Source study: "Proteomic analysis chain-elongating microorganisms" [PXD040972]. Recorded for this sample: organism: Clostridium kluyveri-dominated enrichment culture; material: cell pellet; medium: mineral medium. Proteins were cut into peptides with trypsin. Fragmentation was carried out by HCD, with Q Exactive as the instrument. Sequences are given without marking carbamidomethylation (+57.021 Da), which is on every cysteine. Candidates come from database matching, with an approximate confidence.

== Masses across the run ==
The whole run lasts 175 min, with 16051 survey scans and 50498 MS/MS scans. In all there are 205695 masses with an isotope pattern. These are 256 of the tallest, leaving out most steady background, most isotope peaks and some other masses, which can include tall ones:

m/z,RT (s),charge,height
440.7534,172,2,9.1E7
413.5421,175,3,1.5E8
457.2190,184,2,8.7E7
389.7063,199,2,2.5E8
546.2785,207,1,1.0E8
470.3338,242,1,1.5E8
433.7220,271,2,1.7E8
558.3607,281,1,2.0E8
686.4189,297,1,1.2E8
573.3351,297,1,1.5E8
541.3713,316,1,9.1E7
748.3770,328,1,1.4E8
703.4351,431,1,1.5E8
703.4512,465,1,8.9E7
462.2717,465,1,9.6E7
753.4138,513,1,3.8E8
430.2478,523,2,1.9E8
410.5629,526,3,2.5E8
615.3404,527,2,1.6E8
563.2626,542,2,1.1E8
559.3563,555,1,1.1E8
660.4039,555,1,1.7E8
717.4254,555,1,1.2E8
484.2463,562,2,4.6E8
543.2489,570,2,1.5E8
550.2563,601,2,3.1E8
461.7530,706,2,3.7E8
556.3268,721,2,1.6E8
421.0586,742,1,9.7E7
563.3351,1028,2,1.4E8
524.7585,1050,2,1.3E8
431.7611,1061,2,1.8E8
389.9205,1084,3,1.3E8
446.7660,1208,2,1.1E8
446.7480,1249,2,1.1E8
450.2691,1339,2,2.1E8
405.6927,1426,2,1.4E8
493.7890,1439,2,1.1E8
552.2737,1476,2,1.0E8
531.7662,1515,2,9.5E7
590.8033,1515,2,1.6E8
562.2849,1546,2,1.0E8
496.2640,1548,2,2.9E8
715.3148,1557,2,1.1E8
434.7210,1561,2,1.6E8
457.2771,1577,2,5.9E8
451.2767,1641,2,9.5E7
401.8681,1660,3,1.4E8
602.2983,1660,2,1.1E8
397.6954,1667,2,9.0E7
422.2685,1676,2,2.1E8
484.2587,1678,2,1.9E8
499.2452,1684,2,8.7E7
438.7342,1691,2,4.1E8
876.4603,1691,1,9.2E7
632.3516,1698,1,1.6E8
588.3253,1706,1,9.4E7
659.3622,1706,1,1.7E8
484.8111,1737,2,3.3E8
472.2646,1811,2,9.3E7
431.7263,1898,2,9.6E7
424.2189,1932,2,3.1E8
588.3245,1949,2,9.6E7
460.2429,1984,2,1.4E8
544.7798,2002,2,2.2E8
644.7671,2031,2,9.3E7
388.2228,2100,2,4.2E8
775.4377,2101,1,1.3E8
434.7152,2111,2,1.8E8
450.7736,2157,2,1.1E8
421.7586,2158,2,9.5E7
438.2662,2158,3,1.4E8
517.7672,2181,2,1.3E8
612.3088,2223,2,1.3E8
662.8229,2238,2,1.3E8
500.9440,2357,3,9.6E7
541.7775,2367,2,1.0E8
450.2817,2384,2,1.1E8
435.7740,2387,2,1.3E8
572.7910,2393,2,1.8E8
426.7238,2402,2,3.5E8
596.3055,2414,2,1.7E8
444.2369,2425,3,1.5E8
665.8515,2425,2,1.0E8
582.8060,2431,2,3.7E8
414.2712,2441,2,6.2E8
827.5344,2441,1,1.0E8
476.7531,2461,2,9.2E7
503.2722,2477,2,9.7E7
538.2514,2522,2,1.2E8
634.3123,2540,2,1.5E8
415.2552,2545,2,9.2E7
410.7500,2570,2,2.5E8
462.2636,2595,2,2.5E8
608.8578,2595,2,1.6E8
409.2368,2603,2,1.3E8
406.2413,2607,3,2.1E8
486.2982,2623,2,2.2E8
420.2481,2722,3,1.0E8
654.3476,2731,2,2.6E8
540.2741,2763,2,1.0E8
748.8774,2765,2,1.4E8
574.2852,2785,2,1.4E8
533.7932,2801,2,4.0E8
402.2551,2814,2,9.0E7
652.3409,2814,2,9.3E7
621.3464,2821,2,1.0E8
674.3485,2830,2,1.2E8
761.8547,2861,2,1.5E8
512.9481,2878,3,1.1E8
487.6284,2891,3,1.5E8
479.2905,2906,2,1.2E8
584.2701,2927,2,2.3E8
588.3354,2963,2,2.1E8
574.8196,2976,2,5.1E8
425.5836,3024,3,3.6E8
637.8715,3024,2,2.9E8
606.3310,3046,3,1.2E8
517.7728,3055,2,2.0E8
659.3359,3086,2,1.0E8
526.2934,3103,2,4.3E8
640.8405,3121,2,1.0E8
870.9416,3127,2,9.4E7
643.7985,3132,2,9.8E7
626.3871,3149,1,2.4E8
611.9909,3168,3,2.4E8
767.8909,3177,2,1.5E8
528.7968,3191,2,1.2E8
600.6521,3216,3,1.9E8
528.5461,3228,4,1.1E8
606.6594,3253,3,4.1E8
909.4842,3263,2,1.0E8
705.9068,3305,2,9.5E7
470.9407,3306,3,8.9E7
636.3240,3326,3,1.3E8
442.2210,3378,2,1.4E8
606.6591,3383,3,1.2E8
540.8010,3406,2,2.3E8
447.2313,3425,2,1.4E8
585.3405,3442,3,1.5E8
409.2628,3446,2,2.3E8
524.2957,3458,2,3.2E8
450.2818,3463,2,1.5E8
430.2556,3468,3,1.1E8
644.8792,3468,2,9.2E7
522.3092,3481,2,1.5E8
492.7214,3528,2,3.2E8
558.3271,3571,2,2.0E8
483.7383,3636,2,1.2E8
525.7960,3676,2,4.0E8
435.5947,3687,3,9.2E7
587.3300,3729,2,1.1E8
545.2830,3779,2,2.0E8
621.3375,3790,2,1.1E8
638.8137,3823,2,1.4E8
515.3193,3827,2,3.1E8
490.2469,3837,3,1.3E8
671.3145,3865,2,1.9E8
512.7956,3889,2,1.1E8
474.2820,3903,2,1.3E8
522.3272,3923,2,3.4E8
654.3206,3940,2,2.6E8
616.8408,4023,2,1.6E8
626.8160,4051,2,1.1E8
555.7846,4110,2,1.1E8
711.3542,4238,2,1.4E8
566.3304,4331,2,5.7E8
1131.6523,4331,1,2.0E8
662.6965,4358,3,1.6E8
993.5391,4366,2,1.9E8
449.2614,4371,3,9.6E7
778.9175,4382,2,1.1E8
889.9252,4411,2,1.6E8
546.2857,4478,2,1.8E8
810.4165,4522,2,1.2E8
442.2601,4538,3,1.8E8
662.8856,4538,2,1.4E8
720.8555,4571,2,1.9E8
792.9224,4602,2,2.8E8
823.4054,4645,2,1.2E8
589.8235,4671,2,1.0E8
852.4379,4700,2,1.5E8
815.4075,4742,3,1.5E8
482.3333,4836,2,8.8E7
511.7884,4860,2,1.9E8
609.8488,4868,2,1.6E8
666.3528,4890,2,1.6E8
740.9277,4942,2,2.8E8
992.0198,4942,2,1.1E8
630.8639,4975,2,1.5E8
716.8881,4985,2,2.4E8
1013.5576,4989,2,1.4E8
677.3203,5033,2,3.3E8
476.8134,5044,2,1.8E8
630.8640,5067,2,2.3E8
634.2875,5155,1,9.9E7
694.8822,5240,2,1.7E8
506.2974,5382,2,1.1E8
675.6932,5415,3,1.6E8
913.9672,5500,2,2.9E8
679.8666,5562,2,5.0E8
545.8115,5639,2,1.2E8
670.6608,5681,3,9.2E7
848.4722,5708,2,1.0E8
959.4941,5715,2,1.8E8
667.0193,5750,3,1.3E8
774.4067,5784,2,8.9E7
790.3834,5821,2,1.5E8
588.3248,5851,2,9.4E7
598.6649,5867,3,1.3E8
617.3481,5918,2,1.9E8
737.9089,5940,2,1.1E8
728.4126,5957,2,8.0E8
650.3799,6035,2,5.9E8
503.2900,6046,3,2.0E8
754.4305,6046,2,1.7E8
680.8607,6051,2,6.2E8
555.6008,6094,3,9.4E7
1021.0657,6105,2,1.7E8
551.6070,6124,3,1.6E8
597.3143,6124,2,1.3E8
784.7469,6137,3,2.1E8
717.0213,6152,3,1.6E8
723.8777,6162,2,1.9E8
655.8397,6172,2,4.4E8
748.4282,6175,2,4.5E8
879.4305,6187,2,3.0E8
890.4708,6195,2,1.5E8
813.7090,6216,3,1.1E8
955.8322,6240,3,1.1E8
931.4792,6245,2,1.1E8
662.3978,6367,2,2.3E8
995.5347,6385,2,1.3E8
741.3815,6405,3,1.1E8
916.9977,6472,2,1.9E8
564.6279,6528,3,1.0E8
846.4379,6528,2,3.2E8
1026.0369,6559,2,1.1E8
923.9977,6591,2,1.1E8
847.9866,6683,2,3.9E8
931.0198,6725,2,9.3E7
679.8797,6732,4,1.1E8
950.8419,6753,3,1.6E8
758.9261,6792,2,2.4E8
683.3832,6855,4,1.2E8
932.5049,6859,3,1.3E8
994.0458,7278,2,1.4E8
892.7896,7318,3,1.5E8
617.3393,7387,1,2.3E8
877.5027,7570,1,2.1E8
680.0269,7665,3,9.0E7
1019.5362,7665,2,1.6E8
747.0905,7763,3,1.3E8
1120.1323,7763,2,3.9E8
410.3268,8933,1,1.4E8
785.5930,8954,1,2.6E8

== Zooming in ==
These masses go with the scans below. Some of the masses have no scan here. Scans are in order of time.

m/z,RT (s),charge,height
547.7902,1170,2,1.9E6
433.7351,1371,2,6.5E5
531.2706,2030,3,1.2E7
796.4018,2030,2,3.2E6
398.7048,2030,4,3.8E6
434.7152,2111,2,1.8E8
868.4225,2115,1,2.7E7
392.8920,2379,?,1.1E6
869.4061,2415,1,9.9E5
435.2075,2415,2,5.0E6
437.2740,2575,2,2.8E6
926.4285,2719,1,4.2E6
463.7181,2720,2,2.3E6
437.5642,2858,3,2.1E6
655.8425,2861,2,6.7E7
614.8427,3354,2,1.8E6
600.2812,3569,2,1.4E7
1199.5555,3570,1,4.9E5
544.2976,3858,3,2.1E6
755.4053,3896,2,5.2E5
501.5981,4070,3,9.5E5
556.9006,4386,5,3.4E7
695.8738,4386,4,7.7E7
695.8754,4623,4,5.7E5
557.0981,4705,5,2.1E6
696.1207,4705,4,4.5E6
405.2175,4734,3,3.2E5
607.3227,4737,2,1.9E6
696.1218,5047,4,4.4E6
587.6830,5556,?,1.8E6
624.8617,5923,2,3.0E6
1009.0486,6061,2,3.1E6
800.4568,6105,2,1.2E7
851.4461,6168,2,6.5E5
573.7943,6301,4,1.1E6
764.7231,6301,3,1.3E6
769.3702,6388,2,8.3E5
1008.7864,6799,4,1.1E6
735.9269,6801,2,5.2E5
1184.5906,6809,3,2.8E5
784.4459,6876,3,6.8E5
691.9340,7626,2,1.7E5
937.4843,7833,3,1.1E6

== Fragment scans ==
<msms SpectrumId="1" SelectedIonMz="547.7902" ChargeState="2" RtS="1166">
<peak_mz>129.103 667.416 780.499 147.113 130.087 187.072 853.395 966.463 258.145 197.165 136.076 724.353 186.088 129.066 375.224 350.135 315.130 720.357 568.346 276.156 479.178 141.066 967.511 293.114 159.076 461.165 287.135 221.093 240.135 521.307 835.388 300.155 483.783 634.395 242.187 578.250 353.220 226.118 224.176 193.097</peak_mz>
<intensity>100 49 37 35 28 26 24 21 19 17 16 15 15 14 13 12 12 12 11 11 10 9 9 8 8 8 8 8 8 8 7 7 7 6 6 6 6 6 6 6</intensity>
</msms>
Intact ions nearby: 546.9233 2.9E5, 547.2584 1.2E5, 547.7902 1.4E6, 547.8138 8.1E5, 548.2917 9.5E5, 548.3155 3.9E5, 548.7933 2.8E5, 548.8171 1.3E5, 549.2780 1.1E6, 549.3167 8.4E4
Identified fragments:
129.103 y(1)-18
130.087 y(1)-17
136.076 imm(Y)
147.113 y(1)
224.176 b(2)-18
242.187 b(2)
258.145 y(2)-18
276.156 y(2)
300.155 int LEG
350.135 int EGY
353.220 b(3)-18
375.224 y(3)
479.178 int EGYE
720.357 b(6)
724.353 y(6)
835.388 y(7)-18
853.395 y(7)
Suggested sequence: KLEGYEVEK [0.99]

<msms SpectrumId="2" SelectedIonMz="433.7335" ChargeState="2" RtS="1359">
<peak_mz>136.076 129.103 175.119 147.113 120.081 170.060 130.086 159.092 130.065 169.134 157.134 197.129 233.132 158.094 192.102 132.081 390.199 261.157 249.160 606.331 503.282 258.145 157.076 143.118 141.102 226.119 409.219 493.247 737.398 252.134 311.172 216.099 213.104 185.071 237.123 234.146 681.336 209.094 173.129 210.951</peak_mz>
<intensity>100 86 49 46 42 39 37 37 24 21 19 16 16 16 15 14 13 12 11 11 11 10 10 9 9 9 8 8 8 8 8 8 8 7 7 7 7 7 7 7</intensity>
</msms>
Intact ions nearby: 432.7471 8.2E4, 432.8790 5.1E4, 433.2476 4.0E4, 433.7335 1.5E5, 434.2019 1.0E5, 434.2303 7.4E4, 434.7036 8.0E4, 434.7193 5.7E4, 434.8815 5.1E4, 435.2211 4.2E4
Identified fragments:
129.103 y(1)-18
130.086 y(1)-17
136.076 imm(Y)
147.113 y(1)
237.123 a(2)
258.145 y(2)-18
390.199 y(3)
503.282 y(4)
Suggested sequence: YTVLNEK [0.90]

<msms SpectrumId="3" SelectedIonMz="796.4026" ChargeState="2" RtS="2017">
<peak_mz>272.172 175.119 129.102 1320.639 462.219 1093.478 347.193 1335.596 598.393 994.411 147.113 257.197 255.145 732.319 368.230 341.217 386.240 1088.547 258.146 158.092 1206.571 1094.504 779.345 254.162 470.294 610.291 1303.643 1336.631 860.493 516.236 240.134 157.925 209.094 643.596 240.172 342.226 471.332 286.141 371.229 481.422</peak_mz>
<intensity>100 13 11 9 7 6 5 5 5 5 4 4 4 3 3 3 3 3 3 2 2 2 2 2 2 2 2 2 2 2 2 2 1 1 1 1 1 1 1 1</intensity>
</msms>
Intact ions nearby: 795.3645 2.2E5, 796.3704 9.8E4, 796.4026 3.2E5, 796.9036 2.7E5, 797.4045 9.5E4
Identified fragments: -
Suggested sequence: unassigned

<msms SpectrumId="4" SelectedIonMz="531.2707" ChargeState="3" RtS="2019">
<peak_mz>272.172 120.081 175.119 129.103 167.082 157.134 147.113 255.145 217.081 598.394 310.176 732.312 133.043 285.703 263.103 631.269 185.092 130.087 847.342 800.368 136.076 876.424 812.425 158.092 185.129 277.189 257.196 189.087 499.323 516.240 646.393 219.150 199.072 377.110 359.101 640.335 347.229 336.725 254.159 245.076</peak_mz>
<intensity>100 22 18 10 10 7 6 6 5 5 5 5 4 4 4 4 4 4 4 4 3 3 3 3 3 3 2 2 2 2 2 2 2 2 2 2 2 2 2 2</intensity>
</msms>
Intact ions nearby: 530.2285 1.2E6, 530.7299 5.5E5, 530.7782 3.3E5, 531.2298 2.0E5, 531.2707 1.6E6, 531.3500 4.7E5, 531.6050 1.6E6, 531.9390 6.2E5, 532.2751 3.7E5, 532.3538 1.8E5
Identified fragments:
120.081 imm(F)
129.103 b(2)^2
158.092 y(1)-17
175.119 y(1)
189.087 int DT-28
199.072 int DT-18
217.081 int DT
245.076 int DE
254.159 y(2)-18
255.145 y(2)-17
257.196 b(2)
263.103 int FD
272.172 y(2)
499.323 b(4)
516.240 y(4)
598.394 b(5)
631.269 y(5)
732.312 y(6)
847.342 y(7)
Suggested sequence: KKE[Methyl]VVFDTDEDPR [0.85]

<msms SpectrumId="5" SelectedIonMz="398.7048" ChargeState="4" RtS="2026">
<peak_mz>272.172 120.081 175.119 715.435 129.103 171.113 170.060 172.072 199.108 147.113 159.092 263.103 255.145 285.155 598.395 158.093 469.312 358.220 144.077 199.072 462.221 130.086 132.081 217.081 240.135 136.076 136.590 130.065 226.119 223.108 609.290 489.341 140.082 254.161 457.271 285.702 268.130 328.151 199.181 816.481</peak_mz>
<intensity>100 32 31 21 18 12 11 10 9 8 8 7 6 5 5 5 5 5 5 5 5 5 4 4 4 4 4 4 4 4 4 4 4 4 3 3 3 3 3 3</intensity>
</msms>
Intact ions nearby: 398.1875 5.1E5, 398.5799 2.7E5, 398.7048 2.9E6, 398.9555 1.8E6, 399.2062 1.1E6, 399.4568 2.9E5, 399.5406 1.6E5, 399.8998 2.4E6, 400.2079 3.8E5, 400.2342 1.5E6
Identified fragments:
120.081 imm(F)
129.103 b(2)^2
136.590 y(2)^2
158.093 y(1)-17
175.119 y(1)
199.072 int DT-18
217.081 int DT
254.161 y(2)-18
255.145 y(2)-17
263.103 int FD
272.172 y(2)
598.395 b(5)
Suggested sequence: KKE[Methyl]VVFDTDEDPR [0.25]

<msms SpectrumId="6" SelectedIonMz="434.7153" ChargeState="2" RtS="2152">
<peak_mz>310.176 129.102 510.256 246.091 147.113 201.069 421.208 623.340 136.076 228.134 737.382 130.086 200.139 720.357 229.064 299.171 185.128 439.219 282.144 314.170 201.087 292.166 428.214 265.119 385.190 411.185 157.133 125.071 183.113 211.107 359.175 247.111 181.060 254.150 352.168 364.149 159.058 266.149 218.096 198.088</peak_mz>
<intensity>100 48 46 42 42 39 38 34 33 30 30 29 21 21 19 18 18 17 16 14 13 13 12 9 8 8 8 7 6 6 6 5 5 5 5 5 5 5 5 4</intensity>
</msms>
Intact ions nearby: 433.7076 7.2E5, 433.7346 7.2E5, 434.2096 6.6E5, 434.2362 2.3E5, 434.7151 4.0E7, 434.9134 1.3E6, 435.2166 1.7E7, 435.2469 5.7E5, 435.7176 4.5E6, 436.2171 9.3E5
Identified fragments:
129.102 y(1)-18
130.086 y(1)-17
136.076 imm(Y)
147.113 y(1)
157.133 int LA-28
185.128 int LA
200.139 int NL-28
201.087 int AE
218.096 a(2)
228.134 int NL
229.064 b(2)-17
246.091 b(2)
292.166 y(2)-18
299.171 int NLA
310.176 y(2)
314.170 int LAE
359.175 b(3)
364.149 int AEY
421.208 y(3)-18
428.214 int NLAE
439.219 y(3)
510.256 y(4)
623.340 y(5)
720.357 y(6)-17
737.382 y(6)
Suggested sequence: MNLAEYK [0.99]

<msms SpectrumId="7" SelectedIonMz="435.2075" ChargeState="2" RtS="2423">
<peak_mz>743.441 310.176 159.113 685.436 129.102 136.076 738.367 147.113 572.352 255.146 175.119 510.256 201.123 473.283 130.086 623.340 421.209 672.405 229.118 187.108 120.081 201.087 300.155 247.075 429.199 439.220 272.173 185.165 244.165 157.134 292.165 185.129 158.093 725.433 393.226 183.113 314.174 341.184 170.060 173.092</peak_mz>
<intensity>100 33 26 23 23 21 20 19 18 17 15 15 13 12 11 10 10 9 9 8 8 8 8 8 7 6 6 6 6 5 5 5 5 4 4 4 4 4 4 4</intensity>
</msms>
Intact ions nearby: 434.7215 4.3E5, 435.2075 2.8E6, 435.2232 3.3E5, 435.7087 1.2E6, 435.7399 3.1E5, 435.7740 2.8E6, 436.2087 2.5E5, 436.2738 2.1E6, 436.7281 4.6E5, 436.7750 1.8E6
Compared with scan 6, the neutral mass is about 0.98 Da heavier. Recurring here: that scan's y(1), y(2), y(3), y(4) and y(5). Moved by the same mass: scan 6's b(2) to 247.075, y(6) to 738.367.
Identified fragments:
129.102 y(1)-18
130.086 y(1)-17
136.076 imm(Y)
147.113 y(1)
247.075 b(2)
292.165 y(2)-18
300.155 int N[Deamidated]LA
310.176 y(2)
421.209 y(3)-18
429.199 int N[Deamidated]LAE
439.220 y(3)
510.256 y(4)
623.340 y(5)
738.367 y(6)
Suggested sequence: MN[Deamidated]LAEYK [0.99]

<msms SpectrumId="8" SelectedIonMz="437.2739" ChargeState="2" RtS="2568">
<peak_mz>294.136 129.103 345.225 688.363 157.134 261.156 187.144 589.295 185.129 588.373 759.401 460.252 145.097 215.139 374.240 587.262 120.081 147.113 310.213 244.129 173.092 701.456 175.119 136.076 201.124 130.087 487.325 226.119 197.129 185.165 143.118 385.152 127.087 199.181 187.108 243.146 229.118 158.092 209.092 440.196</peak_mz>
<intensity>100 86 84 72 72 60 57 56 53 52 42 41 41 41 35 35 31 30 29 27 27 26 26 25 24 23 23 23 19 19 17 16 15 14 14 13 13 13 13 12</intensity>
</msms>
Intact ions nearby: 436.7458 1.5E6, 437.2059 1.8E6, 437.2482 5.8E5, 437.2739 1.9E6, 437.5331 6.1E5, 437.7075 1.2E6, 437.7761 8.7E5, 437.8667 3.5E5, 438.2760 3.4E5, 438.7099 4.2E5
Identified fragments: -
Suggested sequence: not identified

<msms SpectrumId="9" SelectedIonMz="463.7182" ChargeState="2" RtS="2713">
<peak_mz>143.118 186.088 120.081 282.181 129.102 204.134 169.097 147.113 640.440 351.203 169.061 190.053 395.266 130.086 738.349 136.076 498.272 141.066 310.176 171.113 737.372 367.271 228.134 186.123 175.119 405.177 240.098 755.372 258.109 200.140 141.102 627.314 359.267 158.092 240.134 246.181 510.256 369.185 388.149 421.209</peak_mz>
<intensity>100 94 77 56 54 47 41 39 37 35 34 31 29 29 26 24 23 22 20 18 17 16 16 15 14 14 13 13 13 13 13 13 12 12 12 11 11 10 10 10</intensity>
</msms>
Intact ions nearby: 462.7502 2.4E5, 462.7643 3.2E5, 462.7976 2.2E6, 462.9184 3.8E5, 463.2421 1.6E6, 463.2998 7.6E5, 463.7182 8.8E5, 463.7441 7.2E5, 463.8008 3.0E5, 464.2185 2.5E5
Relative to scan 6, this peptide measures about 58.01 Da heavier. Shared peaks include that scan's y(1), y(2) and y(4).
Identified fragments:
129.102 y(1)-18
130.086 y(1)-17
136.076 imm(Y)
147.113 y(1)
190.053 b(1)
240.098 b(2)-64
310.176 y(2)
421.209 y(3)-18
510.256 y(4)
Suggested sequence: [Acetyl]-M[Oxidation]NLAEYK [0.99]

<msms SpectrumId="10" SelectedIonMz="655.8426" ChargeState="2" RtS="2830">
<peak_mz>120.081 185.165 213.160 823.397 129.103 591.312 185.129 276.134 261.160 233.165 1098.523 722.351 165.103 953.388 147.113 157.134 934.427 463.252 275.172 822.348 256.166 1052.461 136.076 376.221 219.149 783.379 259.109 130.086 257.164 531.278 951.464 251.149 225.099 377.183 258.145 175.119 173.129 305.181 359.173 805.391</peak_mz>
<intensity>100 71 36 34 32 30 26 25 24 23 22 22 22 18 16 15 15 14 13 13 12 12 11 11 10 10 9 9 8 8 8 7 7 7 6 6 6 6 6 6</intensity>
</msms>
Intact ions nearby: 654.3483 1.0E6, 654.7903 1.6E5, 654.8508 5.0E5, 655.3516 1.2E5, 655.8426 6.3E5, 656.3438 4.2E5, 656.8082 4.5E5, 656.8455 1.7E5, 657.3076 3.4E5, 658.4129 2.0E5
Identified fragments:
120.081 imm(F)
129.103 y(1)-18
130.086 y(1)-17
147.113 y(1)
185.165 a(2)
213.160 b(2)
258.145 y(2)-17
275.172 y(2)
276.134 int FQ
359.173 int FQT-18
376.221 y(3)
377.183 int FQT
463.252 y(4)
591.312 y(6)
722.351 y(7)
805.391 y(8)-18
823.397 y(8)
934.427 y(9)-17
951.464 y(9)
1098.523 y(10)
Suggested sequence: IVFQTMGASTQK [0.99]

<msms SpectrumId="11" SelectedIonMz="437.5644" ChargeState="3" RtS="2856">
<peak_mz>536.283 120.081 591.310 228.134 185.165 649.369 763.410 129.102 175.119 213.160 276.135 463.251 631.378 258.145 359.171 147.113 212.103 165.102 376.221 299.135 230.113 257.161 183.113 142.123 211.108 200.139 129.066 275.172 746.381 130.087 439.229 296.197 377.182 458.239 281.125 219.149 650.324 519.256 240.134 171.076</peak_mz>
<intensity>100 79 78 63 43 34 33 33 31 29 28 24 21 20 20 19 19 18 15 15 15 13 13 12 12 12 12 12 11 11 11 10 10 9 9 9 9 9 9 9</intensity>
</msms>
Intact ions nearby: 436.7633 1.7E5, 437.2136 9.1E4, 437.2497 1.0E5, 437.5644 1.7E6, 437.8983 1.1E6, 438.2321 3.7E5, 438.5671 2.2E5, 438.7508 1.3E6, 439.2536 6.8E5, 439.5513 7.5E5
The same neutral mass as scan 10, at another charge and at about the same time. The peaks in common include that scan's b(2), y(1), y(2), y(3), y(4) and y(6).
Identified fragments:
120.081 imm(F)
129.102 y(1)-18
130.087 y(1)-17
147.113 y(1)
185.165 a(2)
213.160 b(2)
257.161 y(2)-18
258.145 y(2)-17
275.172 y(2)
359.171 int FQT-18
376.221 y(3)
377.182 int FQT
463.251 y(4)
591.310 y(6)
Suggested sequence: IVFQTMGASTQK [0.99]

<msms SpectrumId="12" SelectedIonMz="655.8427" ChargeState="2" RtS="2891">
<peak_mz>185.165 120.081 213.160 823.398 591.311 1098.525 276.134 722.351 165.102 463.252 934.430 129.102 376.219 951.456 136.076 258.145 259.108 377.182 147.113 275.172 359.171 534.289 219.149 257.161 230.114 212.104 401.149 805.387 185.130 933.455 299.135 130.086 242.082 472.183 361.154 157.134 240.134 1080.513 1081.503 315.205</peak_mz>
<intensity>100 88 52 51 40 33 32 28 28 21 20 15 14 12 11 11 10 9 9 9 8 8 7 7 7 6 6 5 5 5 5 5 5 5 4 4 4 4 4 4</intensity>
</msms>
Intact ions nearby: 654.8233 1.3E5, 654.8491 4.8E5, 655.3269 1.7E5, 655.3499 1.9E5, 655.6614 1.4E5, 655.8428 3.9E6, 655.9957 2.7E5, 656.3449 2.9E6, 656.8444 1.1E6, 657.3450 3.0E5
The same precursor as scan 10. Recurring here: that scan's y(2), y(3), y(4), y(6), y(7), y(8), y(9) and y(10).
Identified fragments:
120.081 imm(F)
129.102 y(1)-18
130.086 y(1)-17
147.113 y(1)
185.165 a(2)
212.104 int QT-18
213.160 b(2)
230.114 int QT
257.161 y(2)-18
258.145 y(2)-17
275.172 y(2)
276.134 int FQ
359.171 int FQT-18
361.154 int QTM
376.219 y(3)
377.182 int FQT
463.252 y(4)
534.289 y(5)
591.311 y(6)
722.351 y(7)
805.387 y(8)-18
823.398 y(8)
933.455 y(9)-18
934.430 y(9)-17
951.456 y(9)
1080.513 y(10)-18
1081.503 y(10)-17
1098.525 y(10)
Suggested sequence: IVFQTMGASTQK [0.99]

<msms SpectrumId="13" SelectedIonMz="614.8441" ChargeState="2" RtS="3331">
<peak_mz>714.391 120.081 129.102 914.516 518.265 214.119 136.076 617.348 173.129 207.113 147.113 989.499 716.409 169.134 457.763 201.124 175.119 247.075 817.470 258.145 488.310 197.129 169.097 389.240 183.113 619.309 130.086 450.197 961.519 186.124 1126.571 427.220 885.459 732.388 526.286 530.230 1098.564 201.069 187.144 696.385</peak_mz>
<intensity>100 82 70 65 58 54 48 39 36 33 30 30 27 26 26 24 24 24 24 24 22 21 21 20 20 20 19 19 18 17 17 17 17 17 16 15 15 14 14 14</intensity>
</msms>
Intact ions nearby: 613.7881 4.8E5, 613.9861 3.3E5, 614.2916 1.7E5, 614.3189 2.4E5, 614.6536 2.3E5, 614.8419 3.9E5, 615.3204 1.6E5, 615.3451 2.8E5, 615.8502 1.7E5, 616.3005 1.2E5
Identified fragments:
129.102 y(1)-18
130.086 y(1)-17
147.113 y(1)
173.129 a(2)
183.113 b(2)-18
201.124 b(2)
258.145 y(2)-18
389.240 y(3)
427.220 int PTVE
457.763 y(8)^2
488.310 y(4)
526.286 int PTVEV
617.348 y(5)
716.409 y(6)
817.470 y(7)
914.516 y(8)
1098.564 y(10)-17
Suggested sequence: LSNPTVEVLEK [0.99]

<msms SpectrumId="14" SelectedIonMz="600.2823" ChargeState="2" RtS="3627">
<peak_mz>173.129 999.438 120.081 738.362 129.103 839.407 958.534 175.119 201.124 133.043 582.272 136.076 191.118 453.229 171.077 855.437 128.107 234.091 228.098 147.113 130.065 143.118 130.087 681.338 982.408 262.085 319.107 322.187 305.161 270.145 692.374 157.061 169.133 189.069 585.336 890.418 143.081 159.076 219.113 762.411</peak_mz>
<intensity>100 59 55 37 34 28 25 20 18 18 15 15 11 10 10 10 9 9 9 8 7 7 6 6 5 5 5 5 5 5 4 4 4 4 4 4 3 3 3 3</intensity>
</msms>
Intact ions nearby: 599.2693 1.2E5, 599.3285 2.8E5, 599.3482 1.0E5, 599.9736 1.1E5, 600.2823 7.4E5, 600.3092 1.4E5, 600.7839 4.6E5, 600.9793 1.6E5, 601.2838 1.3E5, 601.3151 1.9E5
Identified fragments:
120.081 imm(F)
133.043 imm(C(cam))
159.076 int TG
173.129 a(2)
175.119 y(1)
201.124 b(2)
234.091 int CT-28
262.085 int CT
305.161 y(2)-17
319.107 int CTG
322.187 y(2)
453.229 y(3)
582.272 y(4)
681.338 y(5)
738.362 y(6)
839.407 y(7)
982.408 y(8)-17
999.438 y(8)
Suggested sequence: TVCTGVEMFR [0.99]

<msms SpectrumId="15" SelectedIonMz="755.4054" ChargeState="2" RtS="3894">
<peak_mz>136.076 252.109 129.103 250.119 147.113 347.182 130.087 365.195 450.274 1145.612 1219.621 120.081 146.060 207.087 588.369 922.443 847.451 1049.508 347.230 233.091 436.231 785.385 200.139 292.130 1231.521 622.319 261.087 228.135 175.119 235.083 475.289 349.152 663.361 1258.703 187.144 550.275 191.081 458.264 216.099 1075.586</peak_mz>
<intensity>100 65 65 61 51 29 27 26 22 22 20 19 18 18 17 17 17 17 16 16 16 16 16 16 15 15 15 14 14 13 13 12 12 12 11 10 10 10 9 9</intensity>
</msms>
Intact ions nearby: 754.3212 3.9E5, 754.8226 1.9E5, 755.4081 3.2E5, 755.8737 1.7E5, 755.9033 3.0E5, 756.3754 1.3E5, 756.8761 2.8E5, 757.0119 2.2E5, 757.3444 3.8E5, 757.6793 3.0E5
Identified fragments:
129.103 y(1)-18
130.087 y(1)-17
147.113 y(1)
200.139 int NL-28
216.099 int QS
228.135 int NL
235.083 b(2)-17
252.109 b(2)
347.182 b(3)-18
347.230 y(3)
365.195 b(3)
436.231 b(4)
458.264 y(4)-17
475.289 y(4)
550.275 b(5)
588.369 y(5)
663.361 b(6)
847.451 y(8)
922.443 b(9)
1145.612 y(11)
1258.703 y(12)
Suggested sequence: HNLANISGDIQSIK [0.99]

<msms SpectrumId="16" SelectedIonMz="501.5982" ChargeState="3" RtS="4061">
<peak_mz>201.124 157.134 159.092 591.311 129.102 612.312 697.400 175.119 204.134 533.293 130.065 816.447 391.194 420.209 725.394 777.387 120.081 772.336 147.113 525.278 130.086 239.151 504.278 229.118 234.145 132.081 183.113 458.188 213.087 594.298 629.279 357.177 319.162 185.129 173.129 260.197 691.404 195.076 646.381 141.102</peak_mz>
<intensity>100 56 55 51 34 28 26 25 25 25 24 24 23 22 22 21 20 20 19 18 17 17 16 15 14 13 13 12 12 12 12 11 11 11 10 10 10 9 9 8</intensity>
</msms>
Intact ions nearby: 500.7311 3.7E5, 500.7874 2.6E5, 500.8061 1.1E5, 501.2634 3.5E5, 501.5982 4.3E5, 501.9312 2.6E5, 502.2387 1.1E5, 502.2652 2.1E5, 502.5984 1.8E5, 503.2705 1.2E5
Identified fragments:
120.081 b(2)-17^2
159.092 imm(W)
175.119 y(1)
239.151 b(2)-17
391.194 y(3)
504.278 y(4)
525.278 b(5)
591.311 y(5)
594.298 b(6)-18
612.312 b(6)
697.400 a(7)
725.394 b(7)
777.387 y(6)
Suggested sequence: VRPGDSLWSISER isolated at M+1 [0.99]

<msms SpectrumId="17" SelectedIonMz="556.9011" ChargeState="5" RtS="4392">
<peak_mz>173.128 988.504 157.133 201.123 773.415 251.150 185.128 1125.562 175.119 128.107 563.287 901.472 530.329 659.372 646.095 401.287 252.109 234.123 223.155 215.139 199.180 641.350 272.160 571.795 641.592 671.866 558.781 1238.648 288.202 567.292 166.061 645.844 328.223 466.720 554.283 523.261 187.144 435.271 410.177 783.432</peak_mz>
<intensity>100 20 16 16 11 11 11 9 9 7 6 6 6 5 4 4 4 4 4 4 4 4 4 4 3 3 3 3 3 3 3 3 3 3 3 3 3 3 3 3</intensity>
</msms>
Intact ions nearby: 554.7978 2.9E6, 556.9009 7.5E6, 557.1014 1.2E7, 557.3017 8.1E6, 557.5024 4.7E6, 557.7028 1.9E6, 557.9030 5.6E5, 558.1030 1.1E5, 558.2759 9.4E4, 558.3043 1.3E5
Identified fragments:
157.133 int LA-28
173.128 a(2)
175.119 y(1)
185.128 int LA
187.144 int TL-28
201.123 b(2)
215.139 int TL
223.155 int LH-28
251.150 int LH
252.109 int HN
272.160 b(3)
288.202 y(2)
328.223 int TLI
401.287 y(3)
435.271 int ALLH
530.329 y(4)
554.283 y(9)-18^2
563.287 y(9)^2
659.372 y(5)
773.415 y(6)
783.432 y(13)^2
901.472 y(7)
988.504 y(8)
1125.562 y(9)
1238.648 y(10)
Suggested sequence: SLALLHNQGSGHTLIIHSQNEEIIR [0.99]

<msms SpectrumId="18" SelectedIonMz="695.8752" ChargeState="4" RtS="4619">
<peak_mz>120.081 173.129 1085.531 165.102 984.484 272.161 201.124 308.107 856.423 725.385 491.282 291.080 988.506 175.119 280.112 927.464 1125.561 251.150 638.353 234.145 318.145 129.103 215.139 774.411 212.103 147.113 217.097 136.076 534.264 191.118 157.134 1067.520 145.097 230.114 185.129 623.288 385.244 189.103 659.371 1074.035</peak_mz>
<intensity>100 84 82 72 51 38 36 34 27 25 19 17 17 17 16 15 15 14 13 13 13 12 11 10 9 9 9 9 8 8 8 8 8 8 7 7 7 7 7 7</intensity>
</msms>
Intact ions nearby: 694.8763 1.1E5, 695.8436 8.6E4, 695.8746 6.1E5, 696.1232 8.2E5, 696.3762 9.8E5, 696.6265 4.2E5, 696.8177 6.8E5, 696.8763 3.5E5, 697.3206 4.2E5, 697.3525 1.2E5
The same neutral mass as scan 17, at another charge, but 4 min later. Shared peaks include scan 17's b(2), b(3), y(1), y(5), y(8) and y(9).
Identified fragments:
173.129 a(2)
175.119 y(1)
201.124 b(2)
272.161 b(3)
385.244 b(4)
659.371 y(5)
988.506 y(8)
1125.561 y(9)
Suggested sequence: SLALLHNQGSGHTLIIHSQNEEIIR [0.90]
Probably mixed in: FCTGAMSFGSISK (2+), giving y(1) 147.113, y(2) 234.145, b(2) 308.107, y(5) 491.282, y(6) 638.353, y(7) 725.385, y(8) 856.423, y(9) 927.464, y(10) 984.484, y(11) 1085.531

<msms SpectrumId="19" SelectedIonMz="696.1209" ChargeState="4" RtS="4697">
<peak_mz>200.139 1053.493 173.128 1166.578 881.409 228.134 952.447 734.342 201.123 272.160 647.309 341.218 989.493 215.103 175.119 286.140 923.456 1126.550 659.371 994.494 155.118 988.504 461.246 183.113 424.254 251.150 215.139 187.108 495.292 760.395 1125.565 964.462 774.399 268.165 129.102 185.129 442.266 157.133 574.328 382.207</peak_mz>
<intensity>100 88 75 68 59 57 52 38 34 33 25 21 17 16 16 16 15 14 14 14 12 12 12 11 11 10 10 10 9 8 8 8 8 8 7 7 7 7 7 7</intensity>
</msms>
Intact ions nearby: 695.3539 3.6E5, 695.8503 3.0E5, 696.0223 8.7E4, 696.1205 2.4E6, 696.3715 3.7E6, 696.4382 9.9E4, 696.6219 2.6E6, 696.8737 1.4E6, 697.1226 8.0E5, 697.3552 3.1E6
Relative to scan 18, the neutral mass is about 0.98 Da heavier. The peaks in common include scan 18's b(2), b(3), y(1) and y(5). Moved by the same mass: that scan's y(8) to 989.493, y(9) to 1126.550.
Identified fragments:
173.128 a(2)
175.119 y(1)
183.113 b(2)-18
201.123 b(2)
272.160 b(3)
659.371 y(5)
774.399 y(6)
989.493 y(8)
1126.550 y(9)
Suggested sequence: SLALLHNQGSGHTLIIHSQN[Deamidated]EEIIR [0.85]

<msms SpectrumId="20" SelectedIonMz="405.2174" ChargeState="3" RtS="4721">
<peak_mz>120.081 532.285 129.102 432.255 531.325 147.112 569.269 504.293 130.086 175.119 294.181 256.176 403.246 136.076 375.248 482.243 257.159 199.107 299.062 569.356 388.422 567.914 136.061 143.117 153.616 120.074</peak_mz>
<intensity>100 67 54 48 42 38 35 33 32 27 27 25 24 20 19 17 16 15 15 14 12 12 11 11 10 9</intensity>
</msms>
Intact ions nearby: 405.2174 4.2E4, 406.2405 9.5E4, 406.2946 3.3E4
Identified fragments:
120.081 b(2)-17^2
129.102 y(1)-18
130.086 y(1)-17
147.112 y(1)
256.176 b(2)
294.181 y(2)
375.248 a(3)
403.246 b(3)
482.243 y(4)
504.293 a(4)
532.285 b(4)
569.269 y(5)
Suggested sequence: RVFELSGMFK [0.99]

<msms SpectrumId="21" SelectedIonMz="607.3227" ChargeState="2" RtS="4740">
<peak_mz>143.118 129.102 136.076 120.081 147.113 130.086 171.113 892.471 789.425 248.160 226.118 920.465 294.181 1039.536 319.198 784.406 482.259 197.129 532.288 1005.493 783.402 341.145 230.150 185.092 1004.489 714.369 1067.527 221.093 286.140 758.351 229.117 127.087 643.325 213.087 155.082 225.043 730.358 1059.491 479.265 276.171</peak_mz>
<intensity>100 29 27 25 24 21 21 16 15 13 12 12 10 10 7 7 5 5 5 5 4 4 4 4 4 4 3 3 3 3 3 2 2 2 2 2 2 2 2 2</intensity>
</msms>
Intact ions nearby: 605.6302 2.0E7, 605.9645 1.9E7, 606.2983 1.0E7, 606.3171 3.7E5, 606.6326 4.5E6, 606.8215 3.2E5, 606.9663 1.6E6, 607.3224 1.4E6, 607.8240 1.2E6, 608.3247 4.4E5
The same neutral mass as scan 20, in a different charge state and at about the same time. The peaks in common include scan 20's b(4), y(1) and y(2).
Identified fragments:
120.081 imm(F)
129.102 y(1)-18
130.086 y(1)-17
147.113 y(1)
276.171 y(2)-18
294.181 y(2)
532.288 b(4)
789.425 b(7)
892.471 a(8)
920.465 b(8)
1039.536 y(9)-18
1067.527 b(9)
Suggested sequence: RVFELSGMFK [0.90]

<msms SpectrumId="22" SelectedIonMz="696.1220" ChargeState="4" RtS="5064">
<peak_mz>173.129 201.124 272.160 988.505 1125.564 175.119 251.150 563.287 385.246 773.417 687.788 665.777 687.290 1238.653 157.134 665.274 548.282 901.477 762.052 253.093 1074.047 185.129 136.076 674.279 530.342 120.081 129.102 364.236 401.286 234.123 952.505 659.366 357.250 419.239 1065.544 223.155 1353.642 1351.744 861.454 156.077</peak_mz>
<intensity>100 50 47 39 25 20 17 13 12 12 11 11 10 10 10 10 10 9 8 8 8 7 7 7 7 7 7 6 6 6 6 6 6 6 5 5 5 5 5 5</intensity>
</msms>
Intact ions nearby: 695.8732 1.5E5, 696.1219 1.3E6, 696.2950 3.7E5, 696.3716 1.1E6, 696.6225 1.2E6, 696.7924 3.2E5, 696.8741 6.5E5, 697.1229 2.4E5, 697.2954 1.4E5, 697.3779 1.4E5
Same precursor as scan 19, but 6 min later. A modification may sit on another residue here, which would move the fragments between the two sites. Recurring here: that scan's b(2), b(3), y(1) and y(5).
Identified fragments:
157.134 int LA-28
173.129 a(2)
175.119 y(1)
185.129 int LA
201.124 b(2)
223.155 int LH-28
251.150 int LH
253.093 int HN[Deamidated]
272.160 b(3)
357.250 a(4)
364.236 int LLH
385.246 b(4)
401.286 y(3)
563.287 y(9)^2
659.366 y(5)
762.052 y(20)^3
773.417 y(6)
861.454 b(8)-17
901.477 y(7)
952.505 y(17)^2
988.505 y(8)
1065.544 y(19)-17^2
1074.047 y(19)^2
1125.564 y(9)
1238.653 y(10)
1351.744 y(11)
Suggested sequence: SLALLHN[Deamidated]QGSGHTLIIHSQNEEIIR [0.80] / SLALLHNQ[Deamidated]GSGHTLIIHSQNEEIIR [0.15]
Same sequence; the site is what is uncertain.

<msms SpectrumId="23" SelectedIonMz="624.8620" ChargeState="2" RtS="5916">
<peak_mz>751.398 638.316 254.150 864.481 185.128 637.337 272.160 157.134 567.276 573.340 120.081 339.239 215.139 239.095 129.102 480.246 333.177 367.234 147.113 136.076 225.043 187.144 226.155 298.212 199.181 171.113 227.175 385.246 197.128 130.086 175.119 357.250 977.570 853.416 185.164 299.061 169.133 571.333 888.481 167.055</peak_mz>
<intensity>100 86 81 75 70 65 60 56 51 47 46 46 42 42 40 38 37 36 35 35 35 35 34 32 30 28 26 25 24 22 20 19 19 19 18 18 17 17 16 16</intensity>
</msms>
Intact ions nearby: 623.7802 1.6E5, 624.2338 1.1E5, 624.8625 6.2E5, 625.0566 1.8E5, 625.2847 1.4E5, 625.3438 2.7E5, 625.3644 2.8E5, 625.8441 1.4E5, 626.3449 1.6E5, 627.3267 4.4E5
Identified fragments:
120.081 imm(F)
129.102 y(1)-18
130.086 y(1)-17
147.113 y(1)
157.134 int LA-28
171.113 b(2)
185.128 int LA
187.144 int TL-28
197.128 int TL-18
199.181 int LL-28
215.139 int TL
227.175 int LL
254.150 b(3)-18
272.160 b(3)
298.212 int LLA
333.177 y(3)
357.250 a(4)
367.234 b(4)-18
385.246 b(4)
480.246 y(4)
567.276 y(5)
638.316 y(6)
751.398 y(7)
864.481 y(8)
977.570 y(9)
Suggested sequence: LGTLLLASFGEK [0.99]

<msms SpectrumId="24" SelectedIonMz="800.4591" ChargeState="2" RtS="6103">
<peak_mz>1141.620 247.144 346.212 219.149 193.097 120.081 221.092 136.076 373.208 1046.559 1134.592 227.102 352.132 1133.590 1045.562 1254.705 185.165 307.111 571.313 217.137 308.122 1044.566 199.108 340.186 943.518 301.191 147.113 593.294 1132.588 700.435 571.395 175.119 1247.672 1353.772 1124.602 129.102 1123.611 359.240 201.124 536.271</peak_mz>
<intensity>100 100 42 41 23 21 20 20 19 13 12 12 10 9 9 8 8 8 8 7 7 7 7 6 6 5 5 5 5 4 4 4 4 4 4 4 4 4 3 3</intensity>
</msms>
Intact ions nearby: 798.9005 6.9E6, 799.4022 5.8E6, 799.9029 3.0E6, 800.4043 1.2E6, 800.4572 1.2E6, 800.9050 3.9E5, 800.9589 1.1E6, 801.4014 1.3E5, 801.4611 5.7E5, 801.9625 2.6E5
Identified fragments:
120.081 imm(F)
175.119 y(1)
199.108 int PT
219.149 a(2)
247.144 b(2)
346.212 b(3)
359.240 y(3)
571.313 y(10)^2
571.395 y(5)
700.435 y(6)
943.518 y(8)
1044.566 y(9)
1045.562 y(9) iso1
1123.611 y(10)-18
1124.602 b(10)-18
1141.620 y(10)
1254.705 y(11)
1353.772 y(12)
Suggested sequence: VFVIPTNEELVIAR [0.99]

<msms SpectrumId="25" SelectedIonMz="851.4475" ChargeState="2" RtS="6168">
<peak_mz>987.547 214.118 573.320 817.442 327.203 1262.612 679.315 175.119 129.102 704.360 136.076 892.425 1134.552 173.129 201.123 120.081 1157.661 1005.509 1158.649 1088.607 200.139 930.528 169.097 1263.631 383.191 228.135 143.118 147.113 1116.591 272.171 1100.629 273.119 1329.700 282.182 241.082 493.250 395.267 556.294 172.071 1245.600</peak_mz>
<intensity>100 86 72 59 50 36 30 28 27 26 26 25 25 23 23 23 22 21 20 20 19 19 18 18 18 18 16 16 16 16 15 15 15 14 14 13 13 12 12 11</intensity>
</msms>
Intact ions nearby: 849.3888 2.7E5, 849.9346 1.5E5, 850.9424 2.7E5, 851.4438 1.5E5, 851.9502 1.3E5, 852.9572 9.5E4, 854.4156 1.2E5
Identified fragments:
120.081 imm(F)
175.119 y(1)
214.118 b(2)
327.203 b(3)
493.250 y(4)
679.315 y(6)
892.425 y(8)
1005.509 y(9)
1134.552 y(10)
1262.612 y(11)
Suggested sequence: VNLIQEINVGEGNFR [0.99]

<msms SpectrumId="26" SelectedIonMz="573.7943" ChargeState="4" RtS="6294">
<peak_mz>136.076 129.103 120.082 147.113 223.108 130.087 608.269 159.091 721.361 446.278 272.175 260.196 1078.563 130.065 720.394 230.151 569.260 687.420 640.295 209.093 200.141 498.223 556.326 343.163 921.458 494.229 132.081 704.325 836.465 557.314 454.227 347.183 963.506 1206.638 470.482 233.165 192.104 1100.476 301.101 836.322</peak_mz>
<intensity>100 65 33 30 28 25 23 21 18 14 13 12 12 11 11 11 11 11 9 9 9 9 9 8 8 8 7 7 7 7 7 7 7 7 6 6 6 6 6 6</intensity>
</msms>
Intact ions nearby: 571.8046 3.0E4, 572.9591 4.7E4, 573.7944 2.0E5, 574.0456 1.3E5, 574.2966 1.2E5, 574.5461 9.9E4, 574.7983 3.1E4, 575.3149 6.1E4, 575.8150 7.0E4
Identified fragments:
120.082 imm(F)
129.103 y(1)-18
130.087 y(1)-17
136.076 imm(Y)
147.113 y(1)
159.091 imm(W)
223.108 a(2)
230.151 int TK
260.196 y(2)
343.163 int DNL
446.278 y(3)
494.229 b(4)
556.326 y(4)-18
557.314 y(4)-17
608.269 b(5)
687.420 y(5)
704.325 b(6)-17
721.361 b(6)
1078.563 y(8)
1206.638 y(9)
Suggested sequence: SYKDNLYTTKDEFLQWIK [0.99]

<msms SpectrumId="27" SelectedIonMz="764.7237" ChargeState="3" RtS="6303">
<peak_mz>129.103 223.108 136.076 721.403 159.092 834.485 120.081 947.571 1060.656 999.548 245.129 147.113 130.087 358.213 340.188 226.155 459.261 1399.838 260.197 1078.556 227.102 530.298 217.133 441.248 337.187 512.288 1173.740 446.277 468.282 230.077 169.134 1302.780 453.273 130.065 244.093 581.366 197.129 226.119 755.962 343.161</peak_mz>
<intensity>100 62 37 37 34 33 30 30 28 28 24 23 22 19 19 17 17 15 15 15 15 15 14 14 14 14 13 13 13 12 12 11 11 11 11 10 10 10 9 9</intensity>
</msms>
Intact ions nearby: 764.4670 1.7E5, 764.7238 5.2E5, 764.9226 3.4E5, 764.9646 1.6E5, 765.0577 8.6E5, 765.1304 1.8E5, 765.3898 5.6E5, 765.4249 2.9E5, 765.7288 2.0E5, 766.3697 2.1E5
The same neutral mass as scan 26, in a different charge state and at about the same time. Recurring here: scan 26's y(1), y(2), y(3) and y(8).
Identified fragments:
120.081 imm(F)
129.103 y(1)-18
130.087 y(1)-17
136.076 imm(Y)
147.113 y(1)
159.092 imm(W)
223.108 a(2)
260.197 y(2)
343.161 int DNL
446.277 y(3)
834.485 y(6)
1078.556 y(8)
Suggested sequence: SYKDNLYTTKDEFLQWIK [0.90]

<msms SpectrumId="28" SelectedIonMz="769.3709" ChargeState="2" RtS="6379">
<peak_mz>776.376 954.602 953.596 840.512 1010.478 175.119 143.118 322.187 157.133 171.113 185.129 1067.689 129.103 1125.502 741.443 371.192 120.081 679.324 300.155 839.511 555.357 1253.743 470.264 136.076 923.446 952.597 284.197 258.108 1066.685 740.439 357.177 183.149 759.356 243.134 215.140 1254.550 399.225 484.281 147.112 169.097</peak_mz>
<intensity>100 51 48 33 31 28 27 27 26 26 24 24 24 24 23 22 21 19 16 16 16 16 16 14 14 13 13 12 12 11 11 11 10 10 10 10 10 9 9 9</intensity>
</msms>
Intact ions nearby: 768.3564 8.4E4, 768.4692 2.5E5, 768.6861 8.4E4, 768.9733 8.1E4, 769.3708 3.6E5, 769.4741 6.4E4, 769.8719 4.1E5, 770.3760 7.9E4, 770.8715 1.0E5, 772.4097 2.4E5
Identified fragments:
120.081 imm(F)
143.118 a(2)
171.113 b(2)
175.119 y(1)
215.140 int LE-28
243.134 int LE
284.197 b(3)
300.155 int GLE
322.187 y(2)
679.324 y(5)
759.356 y(6)-17
776.376 y(6)
923.446 y(7)
1010.478 y(8)
1125.502 y(9)
1254.550 y(10)
Suggested sequence: IGLEDSFPPMEFR [0.99]
Probably mixed in: ALVDAIIVNAPIAVR (2+), giving b(2) 185.129, b(4) 399.225, b(5) 470.264, y(5) 555.357, y(7) 740.439, y(8) 839.511, y(9) 952.597

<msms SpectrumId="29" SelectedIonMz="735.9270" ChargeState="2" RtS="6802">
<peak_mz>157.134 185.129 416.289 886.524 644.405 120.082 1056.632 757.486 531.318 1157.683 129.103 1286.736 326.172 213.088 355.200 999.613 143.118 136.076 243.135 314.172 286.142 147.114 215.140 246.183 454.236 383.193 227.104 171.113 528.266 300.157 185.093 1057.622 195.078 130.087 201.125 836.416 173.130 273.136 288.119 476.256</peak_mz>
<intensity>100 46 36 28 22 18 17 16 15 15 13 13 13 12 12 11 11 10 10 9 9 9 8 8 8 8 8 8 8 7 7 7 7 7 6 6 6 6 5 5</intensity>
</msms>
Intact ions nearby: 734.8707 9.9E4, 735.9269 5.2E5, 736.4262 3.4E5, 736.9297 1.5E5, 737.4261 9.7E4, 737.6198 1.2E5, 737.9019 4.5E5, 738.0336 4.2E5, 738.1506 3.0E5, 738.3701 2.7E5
Identified fragments:
129.103 y(1)-18
130.087 y(1)-17
143.118 int GI-28
147.114 y(1)
157.134 a(2)
171.113 int GI
185.129 b(2)
215.140 int IE-28
243.135 int IE
246.183 y(2)
286.142 int IDG
288.119 int ETG
300.157 int GIE
314.172 b(3)
416.289 y(4)
454.236 b(5)-18
531.318 y(5)
644.405 y(6)
757.486 y(7)
886.524 y(8)
999.613 y(9)
1056.632 y(10)
1157.683 y(11)
1286.736 y(12)
Suggested sequence: AIETGIEIIDGLVK [0.99]

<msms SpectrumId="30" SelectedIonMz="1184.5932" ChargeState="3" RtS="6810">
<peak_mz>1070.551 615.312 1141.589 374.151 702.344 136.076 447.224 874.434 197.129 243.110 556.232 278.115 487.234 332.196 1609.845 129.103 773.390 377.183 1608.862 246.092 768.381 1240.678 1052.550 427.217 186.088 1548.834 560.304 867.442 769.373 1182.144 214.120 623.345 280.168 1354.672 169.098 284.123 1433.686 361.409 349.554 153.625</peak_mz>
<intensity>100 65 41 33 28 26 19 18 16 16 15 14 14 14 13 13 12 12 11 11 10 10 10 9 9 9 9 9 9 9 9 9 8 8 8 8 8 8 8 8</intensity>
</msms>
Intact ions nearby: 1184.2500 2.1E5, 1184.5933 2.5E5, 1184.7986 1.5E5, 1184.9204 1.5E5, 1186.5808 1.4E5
Identified fragments: -
Suggested sequence: unassigned

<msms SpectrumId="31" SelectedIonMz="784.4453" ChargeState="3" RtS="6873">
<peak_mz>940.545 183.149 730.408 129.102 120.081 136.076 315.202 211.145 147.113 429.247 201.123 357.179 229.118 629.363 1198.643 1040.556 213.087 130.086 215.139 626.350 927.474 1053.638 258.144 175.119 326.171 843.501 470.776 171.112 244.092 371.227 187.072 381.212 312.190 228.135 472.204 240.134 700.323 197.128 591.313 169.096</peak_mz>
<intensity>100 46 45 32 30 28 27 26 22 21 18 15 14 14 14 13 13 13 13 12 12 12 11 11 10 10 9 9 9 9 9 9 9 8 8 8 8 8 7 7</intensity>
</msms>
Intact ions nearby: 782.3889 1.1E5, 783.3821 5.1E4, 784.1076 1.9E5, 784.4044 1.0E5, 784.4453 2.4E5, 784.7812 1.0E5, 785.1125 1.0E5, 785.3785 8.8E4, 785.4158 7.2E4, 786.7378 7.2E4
Identified fragments:
129.102 y(1)-18
130.086 y(1)-17
147.113 y(1)
169.096 int PA
183.149 int LP-28
197.128 int LT-18
201.123 a(2)
211.145 int LP
215.139 int LT
228.135 int IN
229.118 b(2)
240.134 int TGV-18
244.092 int EN
258.144 int TGV
312.190 int PIT
315.202 y(3)
357.179 int NEL
371.227 int VLTG
429.247 y(4)
470.776 y(9)^2
472.204 b(4)
591.313 b(11)-17^2
626.350 int PITSIN
629.363 y(6)
700.323 b(6)
730.408 y(7)
843.501 y(8)
927.474 b(8)
940.545 y(9)
1040.556 b(9)
1053.638 y(10)
1198.643 b(11)
Suggested sequence: VENELDKVLTGVLPITSINPAK isolated at M+1 [0.99]

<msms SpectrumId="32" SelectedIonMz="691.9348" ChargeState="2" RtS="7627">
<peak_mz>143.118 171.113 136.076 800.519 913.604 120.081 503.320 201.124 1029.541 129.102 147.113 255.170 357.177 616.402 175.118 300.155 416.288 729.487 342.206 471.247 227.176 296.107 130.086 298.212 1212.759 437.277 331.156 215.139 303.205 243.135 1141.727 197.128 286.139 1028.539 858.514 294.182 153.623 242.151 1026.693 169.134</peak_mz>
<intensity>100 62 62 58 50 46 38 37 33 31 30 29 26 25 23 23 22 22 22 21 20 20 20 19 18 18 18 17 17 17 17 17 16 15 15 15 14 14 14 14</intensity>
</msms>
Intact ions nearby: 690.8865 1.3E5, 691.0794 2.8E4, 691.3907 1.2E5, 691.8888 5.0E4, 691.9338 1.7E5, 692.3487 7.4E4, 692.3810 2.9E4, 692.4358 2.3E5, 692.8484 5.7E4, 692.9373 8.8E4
Identified fragments:
129.102 y(1)-18
130.086 y(1)-17
143.118 a(2)
147.113 y(1)
171.113 b(2)
201.124 int LS
227.176 int LL
242.151 b(3)
286.139 int VAD
298.212 int LLA
300.155 int ADL
303.205 y(3)
342.206 int DLL
357.177 b(4)
416.288 y(4)
503.320 y(5)
616.402 y(6)
729.487 y(7)
800.519 y(8)
913.604 y(9)
1026.693 y(10)
1141.727 y(11)
1212.759 y(12)
Suggested sequence: AVADLLALLSLGVK [0.99]

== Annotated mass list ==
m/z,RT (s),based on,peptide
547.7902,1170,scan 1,KLEGYEVEK
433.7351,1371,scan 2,YTVLNEK
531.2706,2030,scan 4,KKE[Methyl]VVFDTDEDPR
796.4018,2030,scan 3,unlabelled
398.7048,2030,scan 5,KKE[Methyl]VVFDTDEDPR (only a guess)
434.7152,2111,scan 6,MNLAEYK
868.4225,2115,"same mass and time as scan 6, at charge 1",MNLAEYK
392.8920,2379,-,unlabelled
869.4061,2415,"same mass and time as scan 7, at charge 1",MN[Deamidated]LAEYK
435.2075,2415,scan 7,MN[Deamidated]LAEYK
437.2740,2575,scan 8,unlabelled
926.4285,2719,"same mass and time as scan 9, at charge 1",[Acetyl]-M[Oxidation]NLAEYK
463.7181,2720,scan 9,[Acetyl]-M[Oxidation]NLAEYK
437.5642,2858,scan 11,IVFQTMGASTQK
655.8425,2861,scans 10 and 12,IVFQTMGASTQK
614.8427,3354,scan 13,LSNPTVEVLEK
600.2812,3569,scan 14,TVCTGVEMFR
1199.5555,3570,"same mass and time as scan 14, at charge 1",TVCTGVEMFR
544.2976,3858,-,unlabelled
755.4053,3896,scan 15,HNLANISGDIQSIK
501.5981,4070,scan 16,VRPGDSLWSISER isolated at M+1
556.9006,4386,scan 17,SLALLHNQGSGHTLIIHSQNEEIIR
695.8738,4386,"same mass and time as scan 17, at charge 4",SLALLHNQGSGHTLIIHSQNEEIIR
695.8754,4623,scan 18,SLALLHNQGSGHTLIIHSQNEEIIR
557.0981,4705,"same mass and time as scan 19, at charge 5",SLALLHNQGSGHTLIIHSQN[Deamidated]EEIIR
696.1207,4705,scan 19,SLALLHNQGSGHTLIIHSQN[Deamidated]EEIIR
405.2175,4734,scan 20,RVFELSGMFK
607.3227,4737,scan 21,RVFELSGMFK
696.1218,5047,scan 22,SLALLHN[Deamidated]QGSGHTLIIHSQNEEIIR (site uncertain)
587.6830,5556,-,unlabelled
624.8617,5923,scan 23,LGTLLLASFGEK
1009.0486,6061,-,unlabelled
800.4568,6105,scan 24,VFVIPTNEELVIAR
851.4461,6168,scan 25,VNLIQEINVGEGNFR
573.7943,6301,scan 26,SYKDNLYTTKDEFLQWIK
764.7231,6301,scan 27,SYKDNLYTTKDEFLQWIK
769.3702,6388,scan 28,IGLEDSFPPMEFR
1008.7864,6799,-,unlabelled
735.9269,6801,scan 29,AIETGIEIIDGLVK
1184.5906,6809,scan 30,unlabelled
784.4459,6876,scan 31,VENELDKVLTGVLPITSINPAK isolated at M+1
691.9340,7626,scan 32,AVADLLALLSLGVK
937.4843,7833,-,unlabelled